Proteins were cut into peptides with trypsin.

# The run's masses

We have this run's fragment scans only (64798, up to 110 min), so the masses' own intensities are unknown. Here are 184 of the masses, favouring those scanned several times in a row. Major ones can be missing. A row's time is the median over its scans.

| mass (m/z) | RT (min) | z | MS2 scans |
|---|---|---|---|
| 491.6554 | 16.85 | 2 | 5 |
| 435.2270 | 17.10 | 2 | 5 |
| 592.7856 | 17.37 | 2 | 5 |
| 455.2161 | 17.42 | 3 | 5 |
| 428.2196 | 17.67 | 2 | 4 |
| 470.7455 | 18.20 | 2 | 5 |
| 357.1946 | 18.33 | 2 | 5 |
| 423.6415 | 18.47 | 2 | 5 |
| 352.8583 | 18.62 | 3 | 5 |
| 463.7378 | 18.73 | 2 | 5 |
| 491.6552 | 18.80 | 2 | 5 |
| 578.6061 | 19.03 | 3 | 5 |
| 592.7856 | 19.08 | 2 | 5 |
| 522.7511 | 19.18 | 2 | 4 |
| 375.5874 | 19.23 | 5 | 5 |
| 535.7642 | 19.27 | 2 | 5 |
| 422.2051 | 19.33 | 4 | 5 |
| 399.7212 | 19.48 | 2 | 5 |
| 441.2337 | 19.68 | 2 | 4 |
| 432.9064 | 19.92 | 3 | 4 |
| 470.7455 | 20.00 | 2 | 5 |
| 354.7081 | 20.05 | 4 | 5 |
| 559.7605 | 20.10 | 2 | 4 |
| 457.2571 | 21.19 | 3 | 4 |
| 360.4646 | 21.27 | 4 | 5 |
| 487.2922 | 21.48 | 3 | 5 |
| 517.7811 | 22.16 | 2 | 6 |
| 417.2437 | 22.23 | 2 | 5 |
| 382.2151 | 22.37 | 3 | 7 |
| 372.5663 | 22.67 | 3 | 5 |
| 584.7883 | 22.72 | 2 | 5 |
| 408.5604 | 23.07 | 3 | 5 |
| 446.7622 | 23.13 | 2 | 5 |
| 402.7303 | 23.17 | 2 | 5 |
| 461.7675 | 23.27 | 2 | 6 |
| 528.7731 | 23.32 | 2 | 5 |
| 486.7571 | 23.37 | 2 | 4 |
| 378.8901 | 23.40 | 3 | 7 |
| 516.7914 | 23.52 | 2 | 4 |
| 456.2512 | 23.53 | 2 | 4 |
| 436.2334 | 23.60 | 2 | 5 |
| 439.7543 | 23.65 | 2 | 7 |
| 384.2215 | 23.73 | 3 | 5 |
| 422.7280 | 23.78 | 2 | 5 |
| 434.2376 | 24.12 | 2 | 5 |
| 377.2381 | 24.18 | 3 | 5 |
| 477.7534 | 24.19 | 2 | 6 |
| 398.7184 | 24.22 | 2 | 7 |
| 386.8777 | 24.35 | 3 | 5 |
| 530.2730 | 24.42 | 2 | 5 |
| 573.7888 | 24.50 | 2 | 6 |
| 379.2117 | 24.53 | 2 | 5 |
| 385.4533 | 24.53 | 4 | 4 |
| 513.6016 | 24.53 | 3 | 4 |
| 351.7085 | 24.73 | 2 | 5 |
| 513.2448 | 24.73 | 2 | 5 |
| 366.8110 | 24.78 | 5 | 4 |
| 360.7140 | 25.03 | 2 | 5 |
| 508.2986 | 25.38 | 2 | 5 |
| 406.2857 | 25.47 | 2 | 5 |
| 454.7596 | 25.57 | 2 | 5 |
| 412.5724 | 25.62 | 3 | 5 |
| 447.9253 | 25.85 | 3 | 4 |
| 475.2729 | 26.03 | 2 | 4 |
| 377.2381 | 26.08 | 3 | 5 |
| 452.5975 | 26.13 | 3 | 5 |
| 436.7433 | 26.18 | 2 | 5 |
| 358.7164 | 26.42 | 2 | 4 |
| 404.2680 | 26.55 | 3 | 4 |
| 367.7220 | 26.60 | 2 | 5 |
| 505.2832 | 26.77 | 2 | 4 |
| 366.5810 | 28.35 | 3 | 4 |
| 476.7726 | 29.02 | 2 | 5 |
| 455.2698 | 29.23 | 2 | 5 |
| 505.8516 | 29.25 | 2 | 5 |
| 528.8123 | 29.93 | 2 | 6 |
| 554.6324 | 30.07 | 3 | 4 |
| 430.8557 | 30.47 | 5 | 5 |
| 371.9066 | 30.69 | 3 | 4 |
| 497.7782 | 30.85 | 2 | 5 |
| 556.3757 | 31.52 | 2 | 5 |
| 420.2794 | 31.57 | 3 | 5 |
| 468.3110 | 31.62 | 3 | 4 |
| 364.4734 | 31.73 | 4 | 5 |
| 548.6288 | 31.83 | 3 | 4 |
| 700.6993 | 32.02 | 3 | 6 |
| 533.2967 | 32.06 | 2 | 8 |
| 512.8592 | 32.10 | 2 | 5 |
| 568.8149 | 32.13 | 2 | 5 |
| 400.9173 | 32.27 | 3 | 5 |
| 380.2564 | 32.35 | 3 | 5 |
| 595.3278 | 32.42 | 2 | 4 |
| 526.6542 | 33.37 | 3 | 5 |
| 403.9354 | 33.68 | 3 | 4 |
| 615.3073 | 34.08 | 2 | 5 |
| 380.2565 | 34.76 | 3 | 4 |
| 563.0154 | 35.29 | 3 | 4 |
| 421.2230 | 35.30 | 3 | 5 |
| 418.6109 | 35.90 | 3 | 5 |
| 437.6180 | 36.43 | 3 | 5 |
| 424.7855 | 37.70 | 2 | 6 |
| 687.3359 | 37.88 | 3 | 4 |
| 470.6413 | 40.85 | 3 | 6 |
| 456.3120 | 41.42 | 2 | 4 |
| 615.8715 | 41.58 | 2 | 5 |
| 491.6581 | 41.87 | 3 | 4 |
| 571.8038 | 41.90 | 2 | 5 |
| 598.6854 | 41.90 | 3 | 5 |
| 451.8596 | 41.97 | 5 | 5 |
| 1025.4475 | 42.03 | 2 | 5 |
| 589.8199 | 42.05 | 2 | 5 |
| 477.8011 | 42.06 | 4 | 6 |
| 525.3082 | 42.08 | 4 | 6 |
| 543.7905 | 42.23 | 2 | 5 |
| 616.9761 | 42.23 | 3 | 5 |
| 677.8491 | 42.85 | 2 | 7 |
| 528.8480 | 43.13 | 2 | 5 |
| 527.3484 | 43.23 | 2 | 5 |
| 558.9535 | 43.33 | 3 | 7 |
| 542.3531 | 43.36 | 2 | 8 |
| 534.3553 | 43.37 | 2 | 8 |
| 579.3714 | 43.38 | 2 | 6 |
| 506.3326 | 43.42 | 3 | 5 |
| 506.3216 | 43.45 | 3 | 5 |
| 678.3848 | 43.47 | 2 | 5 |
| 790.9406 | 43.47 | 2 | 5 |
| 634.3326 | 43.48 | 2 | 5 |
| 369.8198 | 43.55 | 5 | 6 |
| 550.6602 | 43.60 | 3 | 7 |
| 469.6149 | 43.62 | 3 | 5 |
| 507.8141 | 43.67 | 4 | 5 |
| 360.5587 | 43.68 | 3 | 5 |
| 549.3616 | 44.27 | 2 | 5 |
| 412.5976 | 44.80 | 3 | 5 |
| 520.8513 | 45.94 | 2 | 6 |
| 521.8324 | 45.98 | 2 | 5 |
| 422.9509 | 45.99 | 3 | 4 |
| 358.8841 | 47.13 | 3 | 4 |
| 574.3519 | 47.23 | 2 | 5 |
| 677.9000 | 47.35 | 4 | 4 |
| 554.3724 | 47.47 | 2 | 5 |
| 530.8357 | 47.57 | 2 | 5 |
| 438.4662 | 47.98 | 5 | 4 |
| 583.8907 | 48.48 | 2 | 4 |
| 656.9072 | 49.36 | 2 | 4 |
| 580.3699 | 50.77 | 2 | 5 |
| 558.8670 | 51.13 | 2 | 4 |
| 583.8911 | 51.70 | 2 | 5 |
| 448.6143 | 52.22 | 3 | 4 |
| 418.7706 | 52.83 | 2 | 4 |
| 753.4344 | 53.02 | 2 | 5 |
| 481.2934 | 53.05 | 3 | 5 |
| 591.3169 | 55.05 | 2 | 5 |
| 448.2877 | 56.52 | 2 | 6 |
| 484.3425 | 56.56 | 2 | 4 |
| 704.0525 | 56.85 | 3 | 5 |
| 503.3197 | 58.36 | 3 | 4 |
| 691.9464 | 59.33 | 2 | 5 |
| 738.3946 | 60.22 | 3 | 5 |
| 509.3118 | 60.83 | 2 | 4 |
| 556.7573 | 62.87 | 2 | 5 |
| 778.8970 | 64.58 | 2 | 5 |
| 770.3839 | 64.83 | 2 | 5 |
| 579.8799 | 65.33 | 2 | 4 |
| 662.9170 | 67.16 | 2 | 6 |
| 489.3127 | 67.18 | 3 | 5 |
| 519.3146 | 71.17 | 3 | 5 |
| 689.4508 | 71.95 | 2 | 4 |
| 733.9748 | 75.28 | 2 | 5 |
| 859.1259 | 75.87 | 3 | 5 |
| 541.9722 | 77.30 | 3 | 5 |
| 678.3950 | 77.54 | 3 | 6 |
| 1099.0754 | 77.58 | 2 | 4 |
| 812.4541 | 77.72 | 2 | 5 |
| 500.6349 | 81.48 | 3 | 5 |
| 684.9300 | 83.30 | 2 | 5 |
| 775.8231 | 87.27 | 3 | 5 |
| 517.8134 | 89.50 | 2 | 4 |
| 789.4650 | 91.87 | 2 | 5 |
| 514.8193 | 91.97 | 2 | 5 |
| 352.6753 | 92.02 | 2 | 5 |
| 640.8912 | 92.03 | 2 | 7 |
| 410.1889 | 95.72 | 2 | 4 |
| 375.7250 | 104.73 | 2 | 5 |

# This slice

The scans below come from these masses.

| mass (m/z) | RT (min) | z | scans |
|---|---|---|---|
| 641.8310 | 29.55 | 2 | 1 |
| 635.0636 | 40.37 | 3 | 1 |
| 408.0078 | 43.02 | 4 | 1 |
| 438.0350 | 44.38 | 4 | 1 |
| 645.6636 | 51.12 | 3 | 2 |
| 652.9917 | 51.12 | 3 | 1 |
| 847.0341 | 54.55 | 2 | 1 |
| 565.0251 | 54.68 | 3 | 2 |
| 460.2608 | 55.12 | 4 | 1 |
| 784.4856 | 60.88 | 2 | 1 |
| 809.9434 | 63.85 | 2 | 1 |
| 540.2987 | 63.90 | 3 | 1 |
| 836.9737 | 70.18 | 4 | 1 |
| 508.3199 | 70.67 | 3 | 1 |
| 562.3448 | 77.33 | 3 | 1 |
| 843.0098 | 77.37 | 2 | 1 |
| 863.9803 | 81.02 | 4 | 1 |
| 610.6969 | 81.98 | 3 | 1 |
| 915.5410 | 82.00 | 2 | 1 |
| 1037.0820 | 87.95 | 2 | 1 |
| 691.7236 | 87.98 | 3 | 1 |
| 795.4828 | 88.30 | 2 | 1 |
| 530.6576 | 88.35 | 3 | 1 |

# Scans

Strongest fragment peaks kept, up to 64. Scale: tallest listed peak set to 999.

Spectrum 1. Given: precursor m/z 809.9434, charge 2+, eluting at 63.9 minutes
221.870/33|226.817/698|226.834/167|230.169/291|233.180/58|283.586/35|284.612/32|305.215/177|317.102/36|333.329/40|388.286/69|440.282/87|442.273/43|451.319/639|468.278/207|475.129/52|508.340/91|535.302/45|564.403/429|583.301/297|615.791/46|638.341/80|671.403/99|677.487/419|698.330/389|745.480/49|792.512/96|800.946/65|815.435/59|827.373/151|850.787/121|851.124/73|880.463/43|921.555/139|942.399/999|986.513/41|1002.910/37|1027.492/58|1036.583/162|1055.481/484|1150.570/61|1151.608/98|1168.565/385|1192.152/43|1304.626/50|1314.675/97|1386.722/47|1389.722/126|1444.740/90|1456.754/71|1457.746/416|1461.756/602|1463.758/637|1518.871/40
Rank 1: [TMTpro]-YDDEDILK[TMTpro] (firm, 99%)
Explained peaks:
| m/z | ion |
|---|---|
| 305.215 | whole tag |
| 440.282 | a1 |
| 451.319 | y1 |
| 468.278 | b1 |
| 475.129 | DDED internal |
| 564.403 | y2 |
| 583.301 | b2 |
| 677.487 | y3 |
| 698.330 | b3 |
| 792.512 | y4 |
| 827.373 | b4 |
| 921.555 | y5 |
| 942.399 | b5 |
| 1027.492 | a6 |
| 1036.583 | y6 |
| 1055.481 | b6 |
| 1151.608 | y7 |
| 1168.565 | b7 |

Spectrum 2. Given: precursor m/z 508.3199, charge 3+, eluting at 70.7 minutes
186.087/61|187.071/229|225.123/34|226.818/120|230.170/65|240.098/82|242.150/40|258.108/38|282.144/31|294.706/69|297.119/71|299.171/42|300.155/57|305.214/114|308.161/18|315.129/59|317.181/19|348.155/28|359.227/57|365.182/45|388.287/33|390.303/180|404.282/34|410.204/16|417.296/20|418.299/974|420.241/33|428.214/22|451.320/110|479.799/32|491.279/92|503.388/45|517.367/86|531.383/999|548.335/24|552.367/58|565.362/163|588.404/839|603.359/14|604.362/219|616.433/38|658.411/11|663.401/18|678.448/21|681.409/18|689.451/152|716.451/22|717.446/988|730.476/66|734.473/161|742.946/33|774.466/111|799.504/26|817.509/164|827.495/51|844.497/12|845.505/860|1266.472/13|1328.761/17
Rank 1: [TMTpro]-DAILGAINK[TMTpro] (firm, 99%)
Explained peaks:
| m/z | ion |
|---|---|
| 242.150 | LGA internal |
| 299.171 | AIN internal |
| 305.214 | whole tag |
| 420.241 | b1 |
| 451.320 | y1 |
| 491.279 | b2 |
| 548.335 | y2-NH3 |
| 565.362 | y2 |
| 604.362 | b3 |
| 678.448 | y3 |
| 689.451 | a4 |
| 717.446 | b4 |
| 774.466 | b5 |
| 817.509 | a6 |
| 827.495 | b6-H2O |
| 845.505 | b6 |

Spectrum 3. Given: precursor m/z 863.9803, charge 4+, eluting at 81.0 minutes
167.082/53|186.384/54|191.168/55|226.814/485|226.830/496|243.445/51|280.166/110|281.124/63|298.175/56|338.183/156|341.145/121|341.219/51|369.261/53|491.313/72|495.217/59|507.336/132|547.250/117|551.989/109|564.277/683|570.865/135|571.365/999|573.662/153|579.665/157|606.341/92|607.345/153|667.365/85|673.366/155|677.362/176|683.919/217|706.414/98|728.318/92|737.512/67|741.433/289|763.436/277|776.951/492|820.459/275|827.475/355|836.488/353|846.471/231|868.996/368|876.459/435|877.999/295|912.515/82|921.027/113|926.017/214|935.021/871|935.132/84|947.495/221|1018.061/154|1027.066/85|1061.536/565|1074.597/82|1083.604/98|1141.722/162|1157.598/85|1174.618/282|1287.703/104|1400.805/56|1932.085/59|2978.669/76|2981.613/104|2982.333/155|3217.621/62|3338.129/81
Rank 1: [TMTpro]-K[TMTpro]LYQPQDATTNPSLILNAAQIPEYR (firm, 99%)
Explained peaks:
| m/z | ion |
|---|---|
| 280.166 | PSL-H2O internal |
| 298.175 | PSL internal |
| 338.183 | y2 |
| 341.145 | PQD internal |
| 341.219 | ILN internal |
| 369.261 | b1++ |
| 507.336 | b3++ |
| 547.250 | y4-NH3 |
| 564.277 | y4 |
| 571.365 | b4++ |
| 677.362 | y5 |
| 683.919 | b6++ |
| 737.512 | b1 |
| 741.433 | b7++ |
| 776.951 | b8++ |
| 827.475 | b9++ |
| 868.996 | b10-H2O++ |
| 876.459 | y7 |
| 877.999 | b10++ |
| 926.017 | b11-H2O++ |
| 935.021 | b11++ |
| 947.495 | y8 |
| 1018.061 | b13-H2O++ |
| 1027.066 | b13++ |
| 1061.536 | y9 |
| 1074.597 | b14-H2O++ |
| 1083.604 | b14++ |
| 1141.722 | b4 |
| 1157.598 | y10-NH3 |
| 1174.618 | y10 |
| 1287.703 | y11 |

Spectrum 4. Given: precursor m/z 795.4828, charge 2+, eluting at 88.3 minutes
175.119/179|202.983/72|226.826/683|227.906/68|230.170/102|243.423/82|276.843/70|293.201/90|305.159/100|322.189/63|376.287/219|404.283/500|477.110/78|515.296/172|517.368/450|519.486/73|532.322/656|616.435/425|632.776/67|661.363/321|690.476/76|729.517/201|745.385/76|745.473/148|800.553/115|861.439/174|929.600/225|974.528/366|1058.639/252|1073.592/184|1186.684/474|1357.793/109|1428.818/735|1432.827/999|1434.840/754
Rank 1: [TMTpro]-VLVLAEEPIFR (firm, 99%)
Explained peaks:
| m/z | ion |
|---|---|
| 175.119 | y1 |
| 305.159 | y2-NH3 |
| 322.189 | y2 |
| 376.287 | a1 |
| 404.283 | b1 |
| 515.296 | y4-NH3 |
| 517.368 | b2 |
| 532.322 | y4 |
| 616.435 | b3 |
| 661.363 | y5 |
| 729.517 | b4 |
| 800.553 | b5 |
| 861.439 | y7 |
| 929.600 | b6 |
| 974.528 | y8 |
| 1058.639 | b7 |
| 1073.592 | y9 |
| 1186.684 | y10 |

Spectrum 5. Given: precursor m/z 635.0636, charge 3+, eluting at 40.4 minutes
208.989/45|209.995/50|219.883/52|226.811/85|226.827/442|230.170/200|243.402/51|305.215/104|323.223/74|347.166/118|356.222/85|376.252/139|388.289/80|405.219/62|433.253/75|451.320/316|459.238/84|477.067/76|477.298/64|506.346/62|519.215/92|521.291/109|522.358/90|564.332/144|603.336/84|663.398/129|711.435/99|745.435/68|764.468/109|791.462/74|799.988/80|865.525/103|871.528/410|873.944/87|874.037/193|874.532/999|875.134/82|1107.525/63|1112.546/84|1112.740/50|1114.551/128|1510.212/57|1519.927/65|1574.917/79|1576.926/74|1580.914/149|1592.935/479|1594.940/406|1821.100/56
Rank 1: [TMTpro]-ATSVQTGK[TMTpro]AK[TMTpro] (firm, 99%)
Explained peaks:
| m/z | ion |
|---|---|
| 305.215 | whole tag |
| 376.252 | b1 |
| 451.320 | y1 |
| 477.298 | b2 |
| 506.346 | y4++ |
| 522.358 | y2 |
| 564.332 | b3 |
| 663.398 | b4 |
| 764.468 | y9++ |
| 791.462 | b5 |
| 1112.740 | y5 |

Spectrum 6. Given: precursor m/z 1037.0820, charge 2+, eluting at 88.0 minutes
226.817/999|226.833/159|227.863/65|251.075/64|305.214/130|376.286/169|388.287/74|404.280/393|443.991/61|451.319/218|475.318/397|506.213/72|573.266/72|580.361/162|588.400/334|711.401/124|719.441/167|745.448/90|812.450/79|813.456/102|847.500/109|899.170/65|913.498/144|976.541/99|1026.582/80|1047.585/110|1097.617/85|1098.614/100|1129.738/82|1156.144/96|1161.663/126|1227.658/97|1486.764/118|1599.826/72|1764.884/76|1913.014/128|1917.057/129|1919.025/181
Rank 1: [TMTpro]-VAIMQEALTTMEK[TMTpro] (firm, 99%)
Explained peaks:
| m/z | ion |
|---|---|
| 305.214 | whole tag |
| 376.286 | a1 |
| 404.280 | b1 |
| 451.319 | y1 |
| 475.318 | b2 |
| 580.361 | y2 |
| 588.400 | b3 |
| 711.401 | y3 |
| 719.441 | b4 |
| 812.450 | y4 |
| 847.500 | b5 |
| 913.498 | y5 |
| 976.541 | b6 |
| 1026.582 | y6 |
| 1047.585 | b7 |
| 1097.617 | y7 |
| 1098.614 | y7 iso1 |

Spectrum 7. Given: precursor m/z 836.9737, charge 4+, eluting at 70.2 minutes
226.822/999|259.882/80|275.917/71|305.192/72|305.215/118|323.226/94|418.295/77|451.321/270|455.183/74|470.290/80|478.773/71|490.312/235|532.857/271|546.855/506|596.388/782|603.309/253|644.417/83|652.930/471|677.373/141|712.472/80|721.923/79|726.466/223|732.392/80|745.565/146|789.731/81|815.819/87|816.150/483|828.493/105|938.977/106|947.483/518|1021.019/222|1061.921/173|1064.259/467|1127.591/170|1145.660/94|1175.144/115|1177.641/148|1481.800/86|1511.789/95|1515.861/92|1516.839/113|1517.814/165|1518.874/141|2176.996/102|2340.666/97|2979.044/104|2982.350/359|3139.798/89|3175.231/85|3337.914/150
Rank 1: [TMTpro]-K[TMTpro]GNAIVLFPEGEQGNFK[TMTpro]PTTER (good, 90%)
Explained peaks:
| m/z | ion |
|---|---|
| 305.215 | whole tag |
| 490.312 | b4++ |
| 546.855 | b5++ |
| 596.388 | b6++ |
| 603.309 | y5 |
| 644.417 | b7-NH3++ |
| 652.930 | b7++ |
| 677.373 | y9++ |
| 726.466 | b8++ |
| 732.392 | y10-H2O++ |
| 938.977 | y14-NH3++ |
| 947.483 | y14++ |
| 1021.019 | y15++ |
| 1481.800 | y10 |

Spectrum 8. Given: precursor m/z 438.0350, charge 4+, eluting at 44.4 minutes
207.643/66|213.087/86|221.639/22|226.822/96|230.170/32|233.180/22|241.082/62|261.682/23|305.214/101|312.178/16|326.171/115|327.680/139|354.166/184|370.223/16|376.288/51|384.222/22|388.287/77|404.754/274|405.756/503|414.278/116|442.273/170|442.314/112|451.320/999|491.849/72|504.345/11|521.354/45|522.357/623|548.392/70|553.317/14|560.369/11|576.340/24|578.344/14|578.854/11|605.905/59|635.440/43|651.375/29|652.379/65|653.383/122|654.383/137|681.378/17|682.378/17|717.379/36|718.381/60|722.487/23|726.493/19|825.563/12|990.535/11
Rank 1: [TMTpro]-HPDLVK[TMTpro]K[TMTpro] (firm, 99%)
Explained peaks:
| m/z | ion |
|---|---|
| 221.639 | b1++ |
| 305.214 | whole tag |
| 326.171 | PDL internal |
| 327.680 | b3++ |
| 384.222 | b4++ |
| 414.278 | a1 |
| 442.273 | b1 |
| 442.314 | y2++ |
| 451.320 | y1 |
| 491.849 | y3++ |
| 548.392 | y4++ |
| 605.905 | y5++ |

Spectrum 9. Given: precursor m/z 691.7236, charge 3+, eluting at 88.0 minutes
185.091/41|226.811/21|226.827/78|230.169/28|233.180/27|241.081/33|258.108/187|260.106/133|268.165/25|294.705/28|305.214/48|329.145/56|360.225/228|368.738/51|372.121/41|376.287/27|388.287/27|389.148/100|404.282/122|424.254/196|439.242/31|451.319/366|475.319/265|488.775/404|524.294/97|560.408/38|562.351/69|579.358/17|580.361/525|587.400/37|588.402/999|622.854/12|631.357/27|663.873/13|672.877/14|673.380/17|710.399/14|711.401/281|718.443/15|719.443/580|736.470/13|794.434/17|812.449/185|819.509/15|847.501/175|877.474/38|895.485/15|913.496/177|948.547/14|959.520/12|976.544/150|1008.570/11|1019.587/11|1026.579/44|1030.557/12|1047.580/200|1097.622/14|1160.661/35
Same neutral mass as scan 6, at another charge and at about the same time. The peaks in common include that scan's b7, y1, y2, y3, y4, y5, y6 and y7.
Rank 1: [TMTpro]-VAIMQEALTTMEK[TMTpro] (firm, 99%)
Explained peaks:
| m/z | ion |
|---|---|
| 258.108 | QE internal |
| 260.106 | MQ internal |
| 305.214 | whole tag |
| 329.145 | QEA internal |
| 376.287 | a1 |
| 389.148 | MQE internal |
| 404.282 | b1 |
| 451.319 | y1 |
| 475.319 | b2 |
| 560.408 | a3 |
| 562.351 | y2-H2O |
| 580.361 | y2 |
| 588.402 | b3 |
| 711.401 | y3 |
| 719.443 | b4 |
| 794.434 | y4-H2O |
| 812.449 | y4 |
| 819.509 | a5 |
| 847.501 | b5 |
| 895.485 | y5-H2O |
| 913.496 | y5 |
| 948.547 | a6 |
| 959.520 | b6-NH3 |
| 976.544 | b6 |
| 1008.570 | y6-H2O |
| 1019.587 | a7 |
| 1026.579 | y6 |
| 1030.557 | b7-NH3 |
| 1047.580 | b7 |
| 1097.622 | y7 |
| 1160.661 | b8 |

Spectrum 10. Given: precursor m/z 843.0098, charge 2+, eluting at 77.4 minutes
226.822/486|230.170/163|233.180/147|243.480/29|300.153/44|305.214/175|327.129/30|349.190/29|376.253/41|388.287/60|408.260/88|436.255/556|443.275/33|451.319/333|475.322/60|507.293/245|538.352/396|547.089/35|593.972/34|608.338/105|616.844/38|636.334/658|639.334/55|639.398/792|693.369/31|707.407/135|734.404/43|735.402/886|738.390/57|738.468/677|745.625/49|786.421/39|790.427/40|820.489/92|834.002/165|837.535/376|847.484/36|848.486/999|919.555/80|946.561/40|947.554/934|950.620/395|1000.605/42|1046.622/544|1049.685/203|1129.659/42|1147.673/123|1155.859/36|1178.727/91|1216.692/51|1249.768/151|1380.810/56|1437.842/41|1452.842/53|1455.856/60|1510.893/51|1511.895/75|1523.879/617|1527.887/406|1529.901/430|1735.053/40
Rank 1: [TMTpro]-MAEVLVVTSK[TMTpro] (firm, 99%)
Explained peaks:
| m/z | ion |
|---|---|
| 300.153 | AEV internal |
| 305.214 | whole tag |
| 408.260 | a1 |
| 436.255 | b1 |
| 451.319 | y1 |
| 507.293 | b2 |
| 538.352 | y2 |
| 608.338 | a3 |
| 636.334 | b3 |
| 639.398 | y3 |
| 707.407 | a4 |
| 735.402 | b4 |
| 738.468 | y4 |
| 820.489 | a5 |
| 834.002 | prec-H2O++ |
| 837.535 | y5 |
| 848.486 | b5 |
| 919.555 | a6 |
| 947.554 | b6 |
| 950.620 | y6 |
| 1046.622 | b7 |
| 1049.685 | y7 |
| 1129.659 | b8-H2O |
| 1147.673 | b8 |
| 1178.727 | y8 |
| 1216.692 | b9-H2O |
| 1249.768 | y9 |

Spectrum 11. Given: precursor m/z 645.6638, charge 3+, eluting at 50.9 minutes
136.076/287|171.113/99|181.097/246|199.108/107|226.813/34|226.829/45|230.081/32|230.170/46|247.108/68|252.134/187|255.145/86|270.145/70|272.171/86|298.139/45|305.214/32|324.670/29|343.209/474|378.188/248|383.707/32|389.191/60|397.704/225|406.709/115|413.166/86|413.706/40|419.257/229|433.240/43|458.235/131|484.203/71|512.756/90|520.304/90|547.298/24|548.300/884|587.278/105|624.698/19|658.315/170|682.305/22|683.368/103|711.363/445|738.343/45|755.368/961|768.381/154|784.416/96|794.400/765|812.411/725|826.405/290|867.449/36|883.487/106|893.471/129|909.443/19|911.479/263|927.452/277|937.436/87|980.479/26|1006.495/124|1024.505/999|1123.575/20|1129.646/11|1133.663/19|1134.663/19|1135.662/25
Rank 1: [TMTpro]-NEYTVPTAPAEDAPR (firm, 99%)
Explained peaks:
| m/z | ion |
|---|---|
| 136.076 | Imm-Y |
| 171.113 | PT-CO internal |
| 181.097 | PT-H2O internal |
| 199.108 | PT internal |
| 252.134 | PTA-H2O internal |
| 255.145 | y2-NH3 |
| 270.145 | PTA internal |
| 272.171 | y2 |
| 298.139 | PAE internal |
| 305.214 | whole tag |
| 343.209 | y3 |
| 378.188 | y7++ |
| 413.166 | PAED internal |
| 413.706 | y8++ |
| 419.257 | b1 |
| 458.235 | y4 |
| 484.203 | PAEDA internal |
| 512.756 | y10++ |
| 520.304 | a2 |
| 548.300 | b2 |
| 587.278 | y5 |
| 658.315 | y6 |
| 683.368 | a3 |
| 711.363 | b3 |
| 738.343 | y7-NH3 |
| 755.368 | y7 |
| 784.416 | a4 |
| 794.400 | b4-H2O |
| 812.411 | b4 |
| 826.405 | y8 |
| 883.487 | a5 |
| 893.471 | b5-H2O |
| 909.443 | y9-H2O |
| 911.479 | b5 |
| 927.452 | y9 |
| 1006.495 | y10-H2O |
| 1024.505 | y10 |
| 1123.575 | y11 |

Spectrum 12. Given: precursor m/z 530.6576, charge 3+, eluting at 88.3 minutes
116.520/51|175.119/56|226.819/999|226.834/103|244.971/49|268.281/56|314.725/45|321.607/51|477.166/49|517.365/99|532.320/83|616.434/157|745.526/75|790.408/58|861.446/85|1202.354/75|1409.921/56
The same neutral mass as scan 4, at another charge and at about the same time. Recurring here: scan 4's b2, b3, y1, y4 and y7.
Rank 1: [TMTpro]-VLVLAEEPIFR (firm, 99%)
Explained peaks:
| m/z | ion |
|---|---|
| 175.119 | y1 |
| 517.365 | b2 |
| 532.320 | y4 |
| 616.434 | b3 |
| 790.408 | y6 |
| 861.446 | y7 |

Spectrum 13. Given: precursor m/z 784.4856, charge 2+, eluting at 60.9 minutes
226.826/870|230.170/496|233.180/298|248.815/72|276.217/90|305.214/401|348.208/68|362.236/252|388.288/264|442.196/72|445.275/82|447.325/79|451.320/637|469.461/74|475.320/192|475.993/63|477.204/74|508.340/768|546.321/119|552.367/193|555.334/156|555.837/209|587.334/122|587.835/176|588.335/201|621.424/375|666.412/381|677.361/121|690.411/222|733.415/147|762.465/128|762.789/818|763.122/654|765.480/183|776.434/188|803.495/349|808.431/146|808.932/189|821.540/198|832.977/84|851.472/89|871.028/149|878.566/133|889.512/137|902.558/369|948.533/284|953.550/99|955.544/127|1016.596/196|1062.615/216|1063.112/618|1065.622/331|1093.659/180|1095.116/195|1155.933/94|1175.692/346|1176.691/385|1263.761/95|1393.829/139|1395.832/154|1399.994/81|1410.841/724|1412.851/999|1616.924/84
Rank 1: [TMTpro]-GLGGTLVNTK[TMTpro] (firm, 99%)
Explained peaks:
| m/z | ion |
|---|---|
| 305.214 | whole tag |
| 362.236 | b1 |
| 447.325 | a2 |
| 451.320 | y1 |
| 475.320 | b2 |
| 552.367 | y2 |
| 666.412 | y3 |
| 690.411 | b5 |
| 765.480 | y4 |
| 803.495 | b6 |
| 878.566 | y5 |
| 902.558 | b7 |
| 1093.659 | y8 |

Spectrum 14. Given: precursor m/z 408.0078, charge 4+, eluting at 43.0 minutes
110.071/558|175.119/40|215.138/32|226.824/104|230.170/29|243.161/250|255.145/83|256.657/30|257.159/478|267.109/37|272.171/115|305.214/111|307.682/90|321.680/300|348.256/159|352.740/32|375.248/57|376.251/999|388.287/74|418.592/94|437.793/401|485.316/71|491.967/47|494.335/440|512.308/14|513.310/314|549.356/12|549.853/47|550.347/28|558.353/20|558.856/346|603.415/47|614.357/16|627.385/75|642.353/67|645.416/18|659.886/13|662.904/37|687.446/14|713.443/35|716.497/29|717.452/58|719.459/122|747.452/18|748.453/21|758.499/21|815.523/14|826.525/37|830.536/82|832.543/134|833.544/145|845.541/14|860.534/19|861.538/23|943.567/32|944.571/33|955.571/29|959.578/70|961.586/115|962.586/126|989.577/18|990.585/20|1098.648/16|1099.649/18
Rank 1: [TMTpro]-AHELGLK[TMTpro]PR (firm, 99%)
Explained peaks:
| m/z | ion |
|---|---|
| 110.071 | Imm-H |
| 175.119 | y1 |
| 255.145 | y2-NH3 |
| 257.159 | b2++ |
| 267.109 | HE internal |
| 272.171 | y2 |
| 305.214 | whole tag |
| 321.680 | b3++ |
| 348.256 | a1 |
| 352.740 | y3++ |
| 376.251 | b1 |
| 418.592 | y8+++ |
| 437.793 | y5++ |
| 485.316 | a2 |
| 494.335 | y6++ |
| 513.310 | b2 |
| 549.853 | y7-H2O++ |
| 550.347 | y7-NH3++ |
| 558.856 | y7++ |
| 603.415 | GLK[TMTpro] internal |
| 614.357 | a3 |
| 627.385 | y8++ |
| 642.353 | b3 |
| 687.446 | y3-NH3 |
| 716.497 | LGLK[TMTpro] internal |

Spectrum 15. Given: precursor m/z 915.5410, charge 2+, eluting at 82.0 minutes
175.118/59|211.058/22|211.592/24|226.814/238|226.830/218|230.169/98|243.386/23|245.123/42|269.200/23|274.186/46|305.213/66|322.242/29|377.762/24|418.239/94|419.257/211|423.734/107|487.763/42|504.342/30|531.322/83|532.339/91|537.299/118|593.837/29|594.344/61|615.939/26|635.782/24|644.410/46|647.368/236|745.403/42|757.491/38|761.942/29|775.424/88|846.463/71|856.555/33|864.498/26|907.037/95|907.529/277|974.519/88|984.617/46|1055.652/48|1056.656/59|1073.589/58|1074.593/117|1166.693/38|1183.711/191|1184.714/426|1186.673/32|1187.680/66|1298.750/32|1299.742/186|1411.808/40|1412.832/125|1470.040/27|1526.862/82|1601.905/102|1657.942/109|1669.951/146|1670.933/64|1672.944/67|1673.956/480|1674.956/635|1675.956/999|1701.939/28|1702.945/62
Rank 1: [TMTpro]-NLDQAQVILLGVSR (firm, 99%)
Explained peaks:
| m/z | ion |
|---|---|
| 175.118 | y1 |
| 245.123 | y2-NH3 |
| 305.213 | whole tag |
| 418.239 | y4 |
| 419.257 | b1 |
| 504.342 | a2 |
| 531.322 | y5 |
| 532.339 | b2 |
| 644.410 | y6 |
| 647.368 | b3 |
| 757.491 | y7 |
| 775.424 | b4 |
| 846.463 | b5 |
| 856.555 | y8 |
| 907.037 | prec-NH3++ |
| 974.519 | b6 |
| 984.617 | y9 |
| 1055.652 | y10 |
| 1056.656 | y10 iso1 |
| 1073.589 | b7 |
| 1166.693 | y11-NH3 |
| 1183.711 | y11 |
| 1186.673 | b8 |
| 1298.750 | y12 |
| 1299.742 | b9 |
| 1411.808 | y13 |
| 1412.832 | b10 |

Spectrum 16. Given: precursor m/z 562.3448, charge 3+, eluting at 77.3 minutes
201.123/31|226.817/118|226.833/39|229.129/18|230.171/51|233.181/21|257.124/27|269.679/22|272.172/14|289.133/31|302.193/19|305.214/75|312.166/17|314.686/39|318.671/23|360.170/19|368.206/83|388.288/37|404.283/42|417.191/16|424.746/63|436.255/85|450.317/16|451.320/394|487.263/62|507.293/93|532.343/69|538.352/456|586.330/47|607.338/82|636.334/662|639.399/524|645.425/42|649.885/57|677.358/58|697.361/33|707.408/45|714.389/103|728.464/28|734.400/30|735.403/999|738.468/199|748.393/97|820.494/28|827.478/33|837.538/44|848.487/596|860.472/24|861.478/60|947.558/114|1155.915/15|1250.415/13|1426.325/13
Same neutral mass as scan 10, at another charge and at about the same time. Recurring here: scan 10's b4, b5, b6, y1, y2, y3, y4 and y5.
Rank 1: [TMTpro]-MAEVLVVTSK[TMTpro] (firm, 99%)
Explained peaks:
| m/z | ion |
|---|---|
| 201.123 | VT internal |
| 269.679 | y2++ |
| 305.214 | whole tag |
| 436.255 | b1 |
| 451.320 | y1 |
| 507.293 | b2 |
| 538.352 | y2 |
| 636.334 | b3 |
| 639.399 | y3 |
| 707.408 | a4 |
| 735.403 | b4 |
| 738.468 | y4 |
| 820.494 | a5 |
| 837.538 | y5 |
| 848.487 | b5 |
| 947.558 | b6 |
Probable second peptide in the scan: [TMTpro]-WGEALIQVSQPR, 3+, precursor 563.32. Ions: y2 272.172, y4 487.263, y5 586.330, b3 677.358, y6 714.389, b4 748.393, y7 827.478, b5 861.478

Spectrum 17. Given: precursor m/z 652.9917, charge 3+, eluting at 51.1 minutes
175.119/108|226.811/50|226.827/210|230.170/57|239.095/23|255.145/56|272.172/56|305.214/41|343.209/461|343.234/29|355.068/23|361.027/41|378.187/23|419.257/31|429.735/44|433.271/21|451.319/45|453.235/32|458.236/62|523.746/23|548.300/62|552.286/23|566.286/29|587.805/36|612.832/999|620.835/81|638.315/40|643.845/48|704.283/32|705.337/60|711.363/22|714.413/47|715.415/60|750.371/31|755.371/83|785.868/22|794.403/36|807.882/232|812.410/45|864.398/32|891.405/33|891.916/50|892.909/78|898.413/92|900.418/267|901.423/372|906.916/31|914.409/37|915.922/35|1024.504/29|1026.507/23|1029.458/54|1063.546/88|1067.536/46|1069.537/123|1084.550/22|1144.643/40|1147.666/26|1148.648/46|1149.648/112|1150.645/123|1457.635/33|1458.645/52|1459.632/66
Rank 1: none found

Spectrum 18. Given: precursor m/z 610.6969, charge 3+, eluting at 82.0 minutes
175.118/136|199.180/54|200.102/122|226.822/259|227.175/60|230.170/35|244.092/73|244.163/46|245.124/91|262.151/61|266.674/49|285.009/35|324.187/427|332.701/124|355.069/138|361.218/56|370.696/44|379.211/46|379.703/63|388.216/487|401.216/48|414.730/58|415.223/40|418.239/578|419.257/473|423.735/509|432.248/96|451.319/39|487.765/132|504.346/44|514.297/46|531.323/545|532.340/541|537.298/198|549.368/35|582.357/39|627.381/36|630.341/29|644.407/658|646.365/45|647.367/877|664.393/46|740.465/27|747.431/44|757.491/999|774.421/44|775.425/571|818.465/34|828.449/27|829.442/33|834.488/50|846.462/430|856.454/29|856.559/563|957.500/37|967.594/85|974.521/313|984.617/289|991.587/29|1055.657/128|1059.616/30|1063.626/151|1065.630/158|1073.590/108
Same neutral mass as scan 15, in a different charge state and at about the same time. Recurring here: scan 15's y1, y4, y5, y6, y7, y8, y9 and y10.
Rank 1: [TMTpro]-NLDQAQVILLGVSR (firm, 99%)
Explained peaks:
| m/z | ion |
|---|---|
| 175.118 | y1 |
| 199.180 | IL-CO internal |
| 200.102 | QA internal |
| 227.175 | IL internal |
| 244.092 | DQ internal |
| 245.124 | y2-NH3 |
| 262.151 | y2 |
| 361.218 | y3 |
| 401.216 | y4-NH3 |
| 418.239 | y4 |
| 419.257 | b1 |
| 504.346 | a2 |
| 514.297 | y5-NH3 |
| 531.323 | y5 |
| 532.340 | b2 |
| 627.381 | y6-NH3 |
| 630.341 | b3-NH3 |
| 644.407 | y6 |
| 647.367 | b3 |
| 740.465 | y7-NH3 |
| 747.431 | a4 |
| 757.491 | y7 |
| 775.425 | b4 |
| 818.465 | a5 |
| 828.449 | b5-H2O |
| 829.442 | b5-NH3 |
| 846.462 | b5 |
| 856.559 | y8 |
| 957.500 | b6-NH3 |
| 967.594 | y9-NH3 |
| 974.521 | b6 |
| 984.617 | y9 |
| 1055.657 | y10 |
| 1073.590 | b7 |

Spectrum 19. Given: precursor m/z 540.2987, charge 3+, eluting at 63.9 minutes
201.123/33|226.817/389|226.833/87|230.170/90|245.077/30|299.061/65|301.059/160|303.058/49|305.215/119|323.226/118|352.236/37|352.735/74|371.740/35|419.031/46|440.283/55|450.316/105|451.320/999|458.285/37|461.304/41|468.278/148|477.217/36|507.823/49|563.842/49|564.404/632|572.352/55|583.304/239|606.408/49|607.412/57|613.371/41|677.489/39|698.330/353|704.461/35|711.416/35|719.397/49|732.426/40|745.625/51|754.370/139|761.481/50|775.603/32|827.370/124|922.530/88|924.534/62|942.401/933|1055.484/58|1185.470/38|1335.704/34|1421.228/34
The same neutral mass as scan 1, in a different charge state and at about the same time. Recurring here: scan 1's b2, b3, b4, b5, b6, y1, y2 and y3.
Rank 1: [TMTpro]-YDDEDILK[TMTpro] (firm, 99%)
Explained peaks:
| m/z | ion |
|---|---|
| 245.077 | DE internal |
| 305.215 | whole tag |
| 440.283 | a1 |
| 451.320 | y1 |
| 468.278 | b1 |
| 564.404 | y2 |
| 583.304 | b2 |
| 677.489 | y3 |
| 698.330 | b3 |
| 827.370 | b4 |
| 942.401 | b5 |
| 1055.484 | b6 |

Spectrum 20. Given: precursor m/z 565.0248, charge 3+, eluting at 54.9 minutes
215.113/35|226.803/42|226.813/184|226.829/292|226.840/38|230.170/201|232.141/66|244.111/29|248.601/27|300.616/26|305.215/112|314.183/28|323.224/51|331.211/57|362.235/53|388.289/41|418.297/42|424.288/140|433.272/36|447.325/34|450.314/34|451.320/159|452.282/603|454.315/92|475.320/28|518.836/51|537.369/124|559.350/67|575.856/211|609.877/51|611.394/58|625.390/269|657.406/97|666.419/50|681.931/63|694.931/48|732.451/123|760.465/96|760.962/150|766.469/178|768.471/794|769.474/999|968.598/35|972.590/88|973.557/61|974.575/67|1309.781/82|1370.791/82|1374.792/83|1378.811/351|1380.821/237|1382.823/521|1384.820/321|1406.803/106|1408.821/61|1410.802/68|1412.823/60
Rank 1: [TMTpro]-GLK[TMTpro]ENVIVGR (firm, 99%)
Explained peaks:
| m/z | ion |
|---|---|
| 215.113 | y2-NH3 |
| 232.141 | y2 |
| 305.215 | whole tag |
| 314.183 | y3-NH3 |
| 331.211 | y3 |
| 362.235 | b1 |
| 447.325 | a2 |
| 454.315 | b3++ |
| 475.320 | b2 |
| 518.836 | b4++ |
| 559.350 | prec-NH3+++ |
| 575.856 | b5++ |
| 609.877 | y8++ |
| 625.390 | b6++ |
| 657.406 | y6 |
| 666.419 | y9++ |
| 681.931 | b7++ |

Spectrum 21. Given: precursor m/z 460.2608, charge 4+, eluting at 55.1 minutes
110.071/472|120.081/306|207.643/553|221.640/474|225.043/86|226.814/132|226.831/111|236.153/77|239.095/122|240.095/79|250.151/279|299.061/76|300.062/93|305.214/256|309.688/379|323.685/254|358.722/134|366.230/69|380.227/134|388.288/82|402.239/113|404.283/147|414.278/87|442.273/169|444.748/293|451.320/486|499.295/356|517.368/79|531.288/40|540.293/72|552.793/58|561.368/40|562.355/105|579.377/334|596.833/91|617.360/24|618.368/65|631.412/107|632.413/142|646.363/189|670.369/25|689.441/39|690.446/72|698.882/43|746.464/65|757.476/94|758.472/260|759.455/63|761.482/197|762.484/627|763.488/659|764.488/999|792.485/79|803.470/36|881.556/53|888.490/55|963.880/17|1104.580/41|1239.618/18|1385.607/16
Rank 1: [TMTpro]-HGFLEFSHQK[TMTpro] (firm, 99%)
Explained peaks:
| m/z | ion |
|---|---|
| 110.071 | Imm-H |
| 120.081 | Imm-F |
| 221.640 | b1++ |
| 250.151 | b2++ |
| 305.214 | whole tag |
| 323.685 | b3++ |
| 358.722 | y3++ |
| 380.227 | b4++ |
| 402.239 | y4++ |
| 414.278 | a1 |
| 442.273 | b1 |
| 444.748 | b5++ |
| 451.320 | y1 |
| 499.295 | b2 |
| 531.288 | y6-H2O++ |
| 540.293 | y6++ |
| 552.793 | b7-H2O++ |
| 561.368 | y2-H2O |
| 562.355 | y2-NH3 |
| 579.377 | y2 |
| 596.833 | y7++ |
| 618.368 | a3 |
| 646.363 | b3 |
| 670.369 | y8++ |
| 698.882 | y9++ |
| 803.470 | y4 |
| 888.490 | b5 |
| 1104.580 | b7-H2O |

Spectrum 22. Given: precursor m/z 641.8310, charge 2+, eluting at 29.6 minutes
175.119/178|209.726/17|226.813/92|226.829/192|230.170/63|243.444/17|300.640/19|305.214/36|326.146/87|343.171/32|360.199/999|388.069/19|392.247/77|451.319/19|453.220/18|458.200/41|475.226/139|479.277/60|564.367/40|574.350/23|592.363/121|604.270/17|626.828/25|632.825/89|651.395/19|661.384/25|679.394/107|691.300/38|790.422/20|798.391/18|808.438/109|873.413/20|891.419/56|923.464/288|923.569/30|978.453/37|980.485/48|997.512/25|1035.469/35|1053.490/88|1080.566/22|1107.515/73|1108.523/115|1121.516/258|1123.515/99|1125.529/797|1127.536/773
Rank 1: [TMTpro]-SSLSEDGQR (firm, 99%)
Explained peaks:
| m/z | ion |
|---|---|
| 175.119 | y1 |
| 305.214 | whole tag |
| 343.171 | y3-NH3 |
| 360.199 | y3 |
| 392.247 | b1 |
| 458.200 | y4-NH3 |
| 475.226 | y4 |
| 479.277 | b2 |
| 564.367 | a3 |
| 574.350 | b3-H2O |
| 592.363 | b3 |
| 604.270 | y5 |
| 632.825 | prec-H2O++ |
| 651.395 | a4 |
| 661.384 | b4-H2O |
| 679.394 | b4 |
| 691.300 | y6 |
| 790.422 | b5-H2O |
| 808.438 | b5 |
| 873.413 | y8-H2O |
| 891.419 | y8 |
| 923.464 | b6 |
| 980.485 | b7 |

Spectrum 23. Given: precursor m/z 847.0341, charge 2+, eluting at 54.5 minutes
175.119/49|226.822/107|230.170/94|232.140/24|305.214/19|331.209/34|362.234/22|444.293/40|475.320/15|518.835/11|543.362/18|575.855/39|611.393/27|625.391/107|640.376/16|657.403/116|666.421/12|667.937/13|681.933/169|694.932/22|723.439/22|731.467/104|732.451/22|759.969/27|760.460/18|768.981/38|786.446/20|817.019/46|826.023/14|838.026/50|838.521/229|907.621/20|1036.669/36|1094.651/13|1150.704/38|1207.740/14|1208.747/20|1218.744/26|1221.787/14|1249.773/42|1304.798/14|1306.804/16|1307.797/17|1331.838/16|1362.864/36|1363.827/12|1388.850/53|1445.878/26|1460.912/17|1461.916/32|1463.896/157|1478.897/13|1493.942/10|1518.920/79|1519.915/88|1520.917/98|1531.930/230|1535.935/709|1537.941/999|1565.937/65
Same neutral mass as scan 20, in a different charge state and at about the same time. The peaks in common include scan 20's b2, b5++, b6++, b7++, y2, y3, y6 and y9++.
Rank 1: [TMTpro]-GLK[TMTpro]ENVIVGR (firm, 99%)
Explained peaks:
| m/z | ion |
|---|---|
| 175.119 | y1 |
| 232.140 | y2 |
| 305.214 | whole tag |
| 331.209 | y3 |
| 362.234 | b1 |
| 444.293 | y4 |
| 475.320 | b2 |
| 543.362 | y5 |
| 575.855 | b5++ |
| 625.391 | b6++ |
| 640.376 | y6-NH3 |
| 657.403 | y6 |
| 666.421 | y9++ |
| 681.933 | b7++ |
| 731.467 | b8++ |
| 759.969 | b9++ |
| 786.446 | y7 |
| 838.026 | prec-H2O++ |
| 838.521 | prec-NH3++ |
| 907.621 | b3 |
| 1036.669 | b4 |
| 1150.704 | b5 |
| 1218.744 | y8 |
| 1221.787 | a6 |
| 1249.773 | b6 |
| 1331.838 | y9 |
| 1362.864 | b7 |
| 1461.916 | b8 |

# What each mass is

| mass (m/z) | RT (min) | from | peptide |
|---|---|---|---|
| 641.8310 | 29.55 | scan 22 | [TMTpro]-SSLSEDGQR |
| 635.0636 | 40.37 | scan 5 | [TMTpro]-ATSVQTGK[TMTpro]AK[TMTpro] |
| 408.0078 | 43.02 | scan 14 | [TMTpro]-AHELGLK[TMTpro]PR |
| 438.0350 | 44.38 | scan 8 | [TMTpro]-HPDLVK[TMTpro]K[TMTpro] |
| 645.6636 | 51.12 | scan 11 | [TMTpro]-NEYTVPTAPAEDAPR |
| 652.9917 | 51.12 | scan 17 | not assigned |
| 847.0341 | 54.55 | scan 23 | [TMTpro]-GLK[TMTpro]ENVIVGR |
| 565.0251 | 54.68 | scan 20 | [TMTpro]-GLK[TMTpro]ENVIVGR |
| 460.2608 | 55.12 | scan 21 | [TMTpro]-HGFLEFSHQK[TMTpro] |
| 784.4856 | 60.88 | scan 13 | [TMTpro]-GLGGTLVNTK[TMTpro] |
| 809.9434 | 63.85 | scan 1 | [TMTpro]-YDDEDILK[TMTpro] |
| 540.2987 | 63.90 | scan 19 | [TMTpro]-YDDEDILK[TMTpro] |
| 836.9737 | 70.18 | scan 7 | [TMTpro]-K[TMTpro]GNAIVLFPEGEQGNFK[TMTpro]PTTER |
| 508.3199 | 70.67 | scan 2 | [TMTpro]-DAILGAINK[TMTpro] |
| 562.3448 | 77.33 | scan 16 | [TMTpro]-MAEVLVVTSK[TMTpro] |
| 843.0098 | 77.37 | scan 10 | [TMTpro]-MAEVLVVTSK[TMTpro] |
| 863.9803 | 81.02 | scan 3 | [TMTpro]-K[TMTpro]LYQPQDATTNPSLILNAAQIPEYR |
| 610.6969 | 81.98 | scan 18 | [TMTpro]-NLDQAQVILLGVSR |
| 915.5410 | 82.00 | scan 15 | [TMTpro]-NLDQAQVILLGVSR |
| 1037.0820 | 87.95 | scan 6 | [TMTpro]-VAIMQEALTTMEK[TMTpro] |
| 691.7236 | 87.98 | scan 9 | [TMTpro]-VAIMQEALTTMEK[TMTpro] |
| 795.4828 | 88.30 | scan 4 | [TMTpro]-VLVLAEEPIFR |
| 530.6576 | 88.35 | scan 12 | [TMTpro]-VLVLAEEPIFR |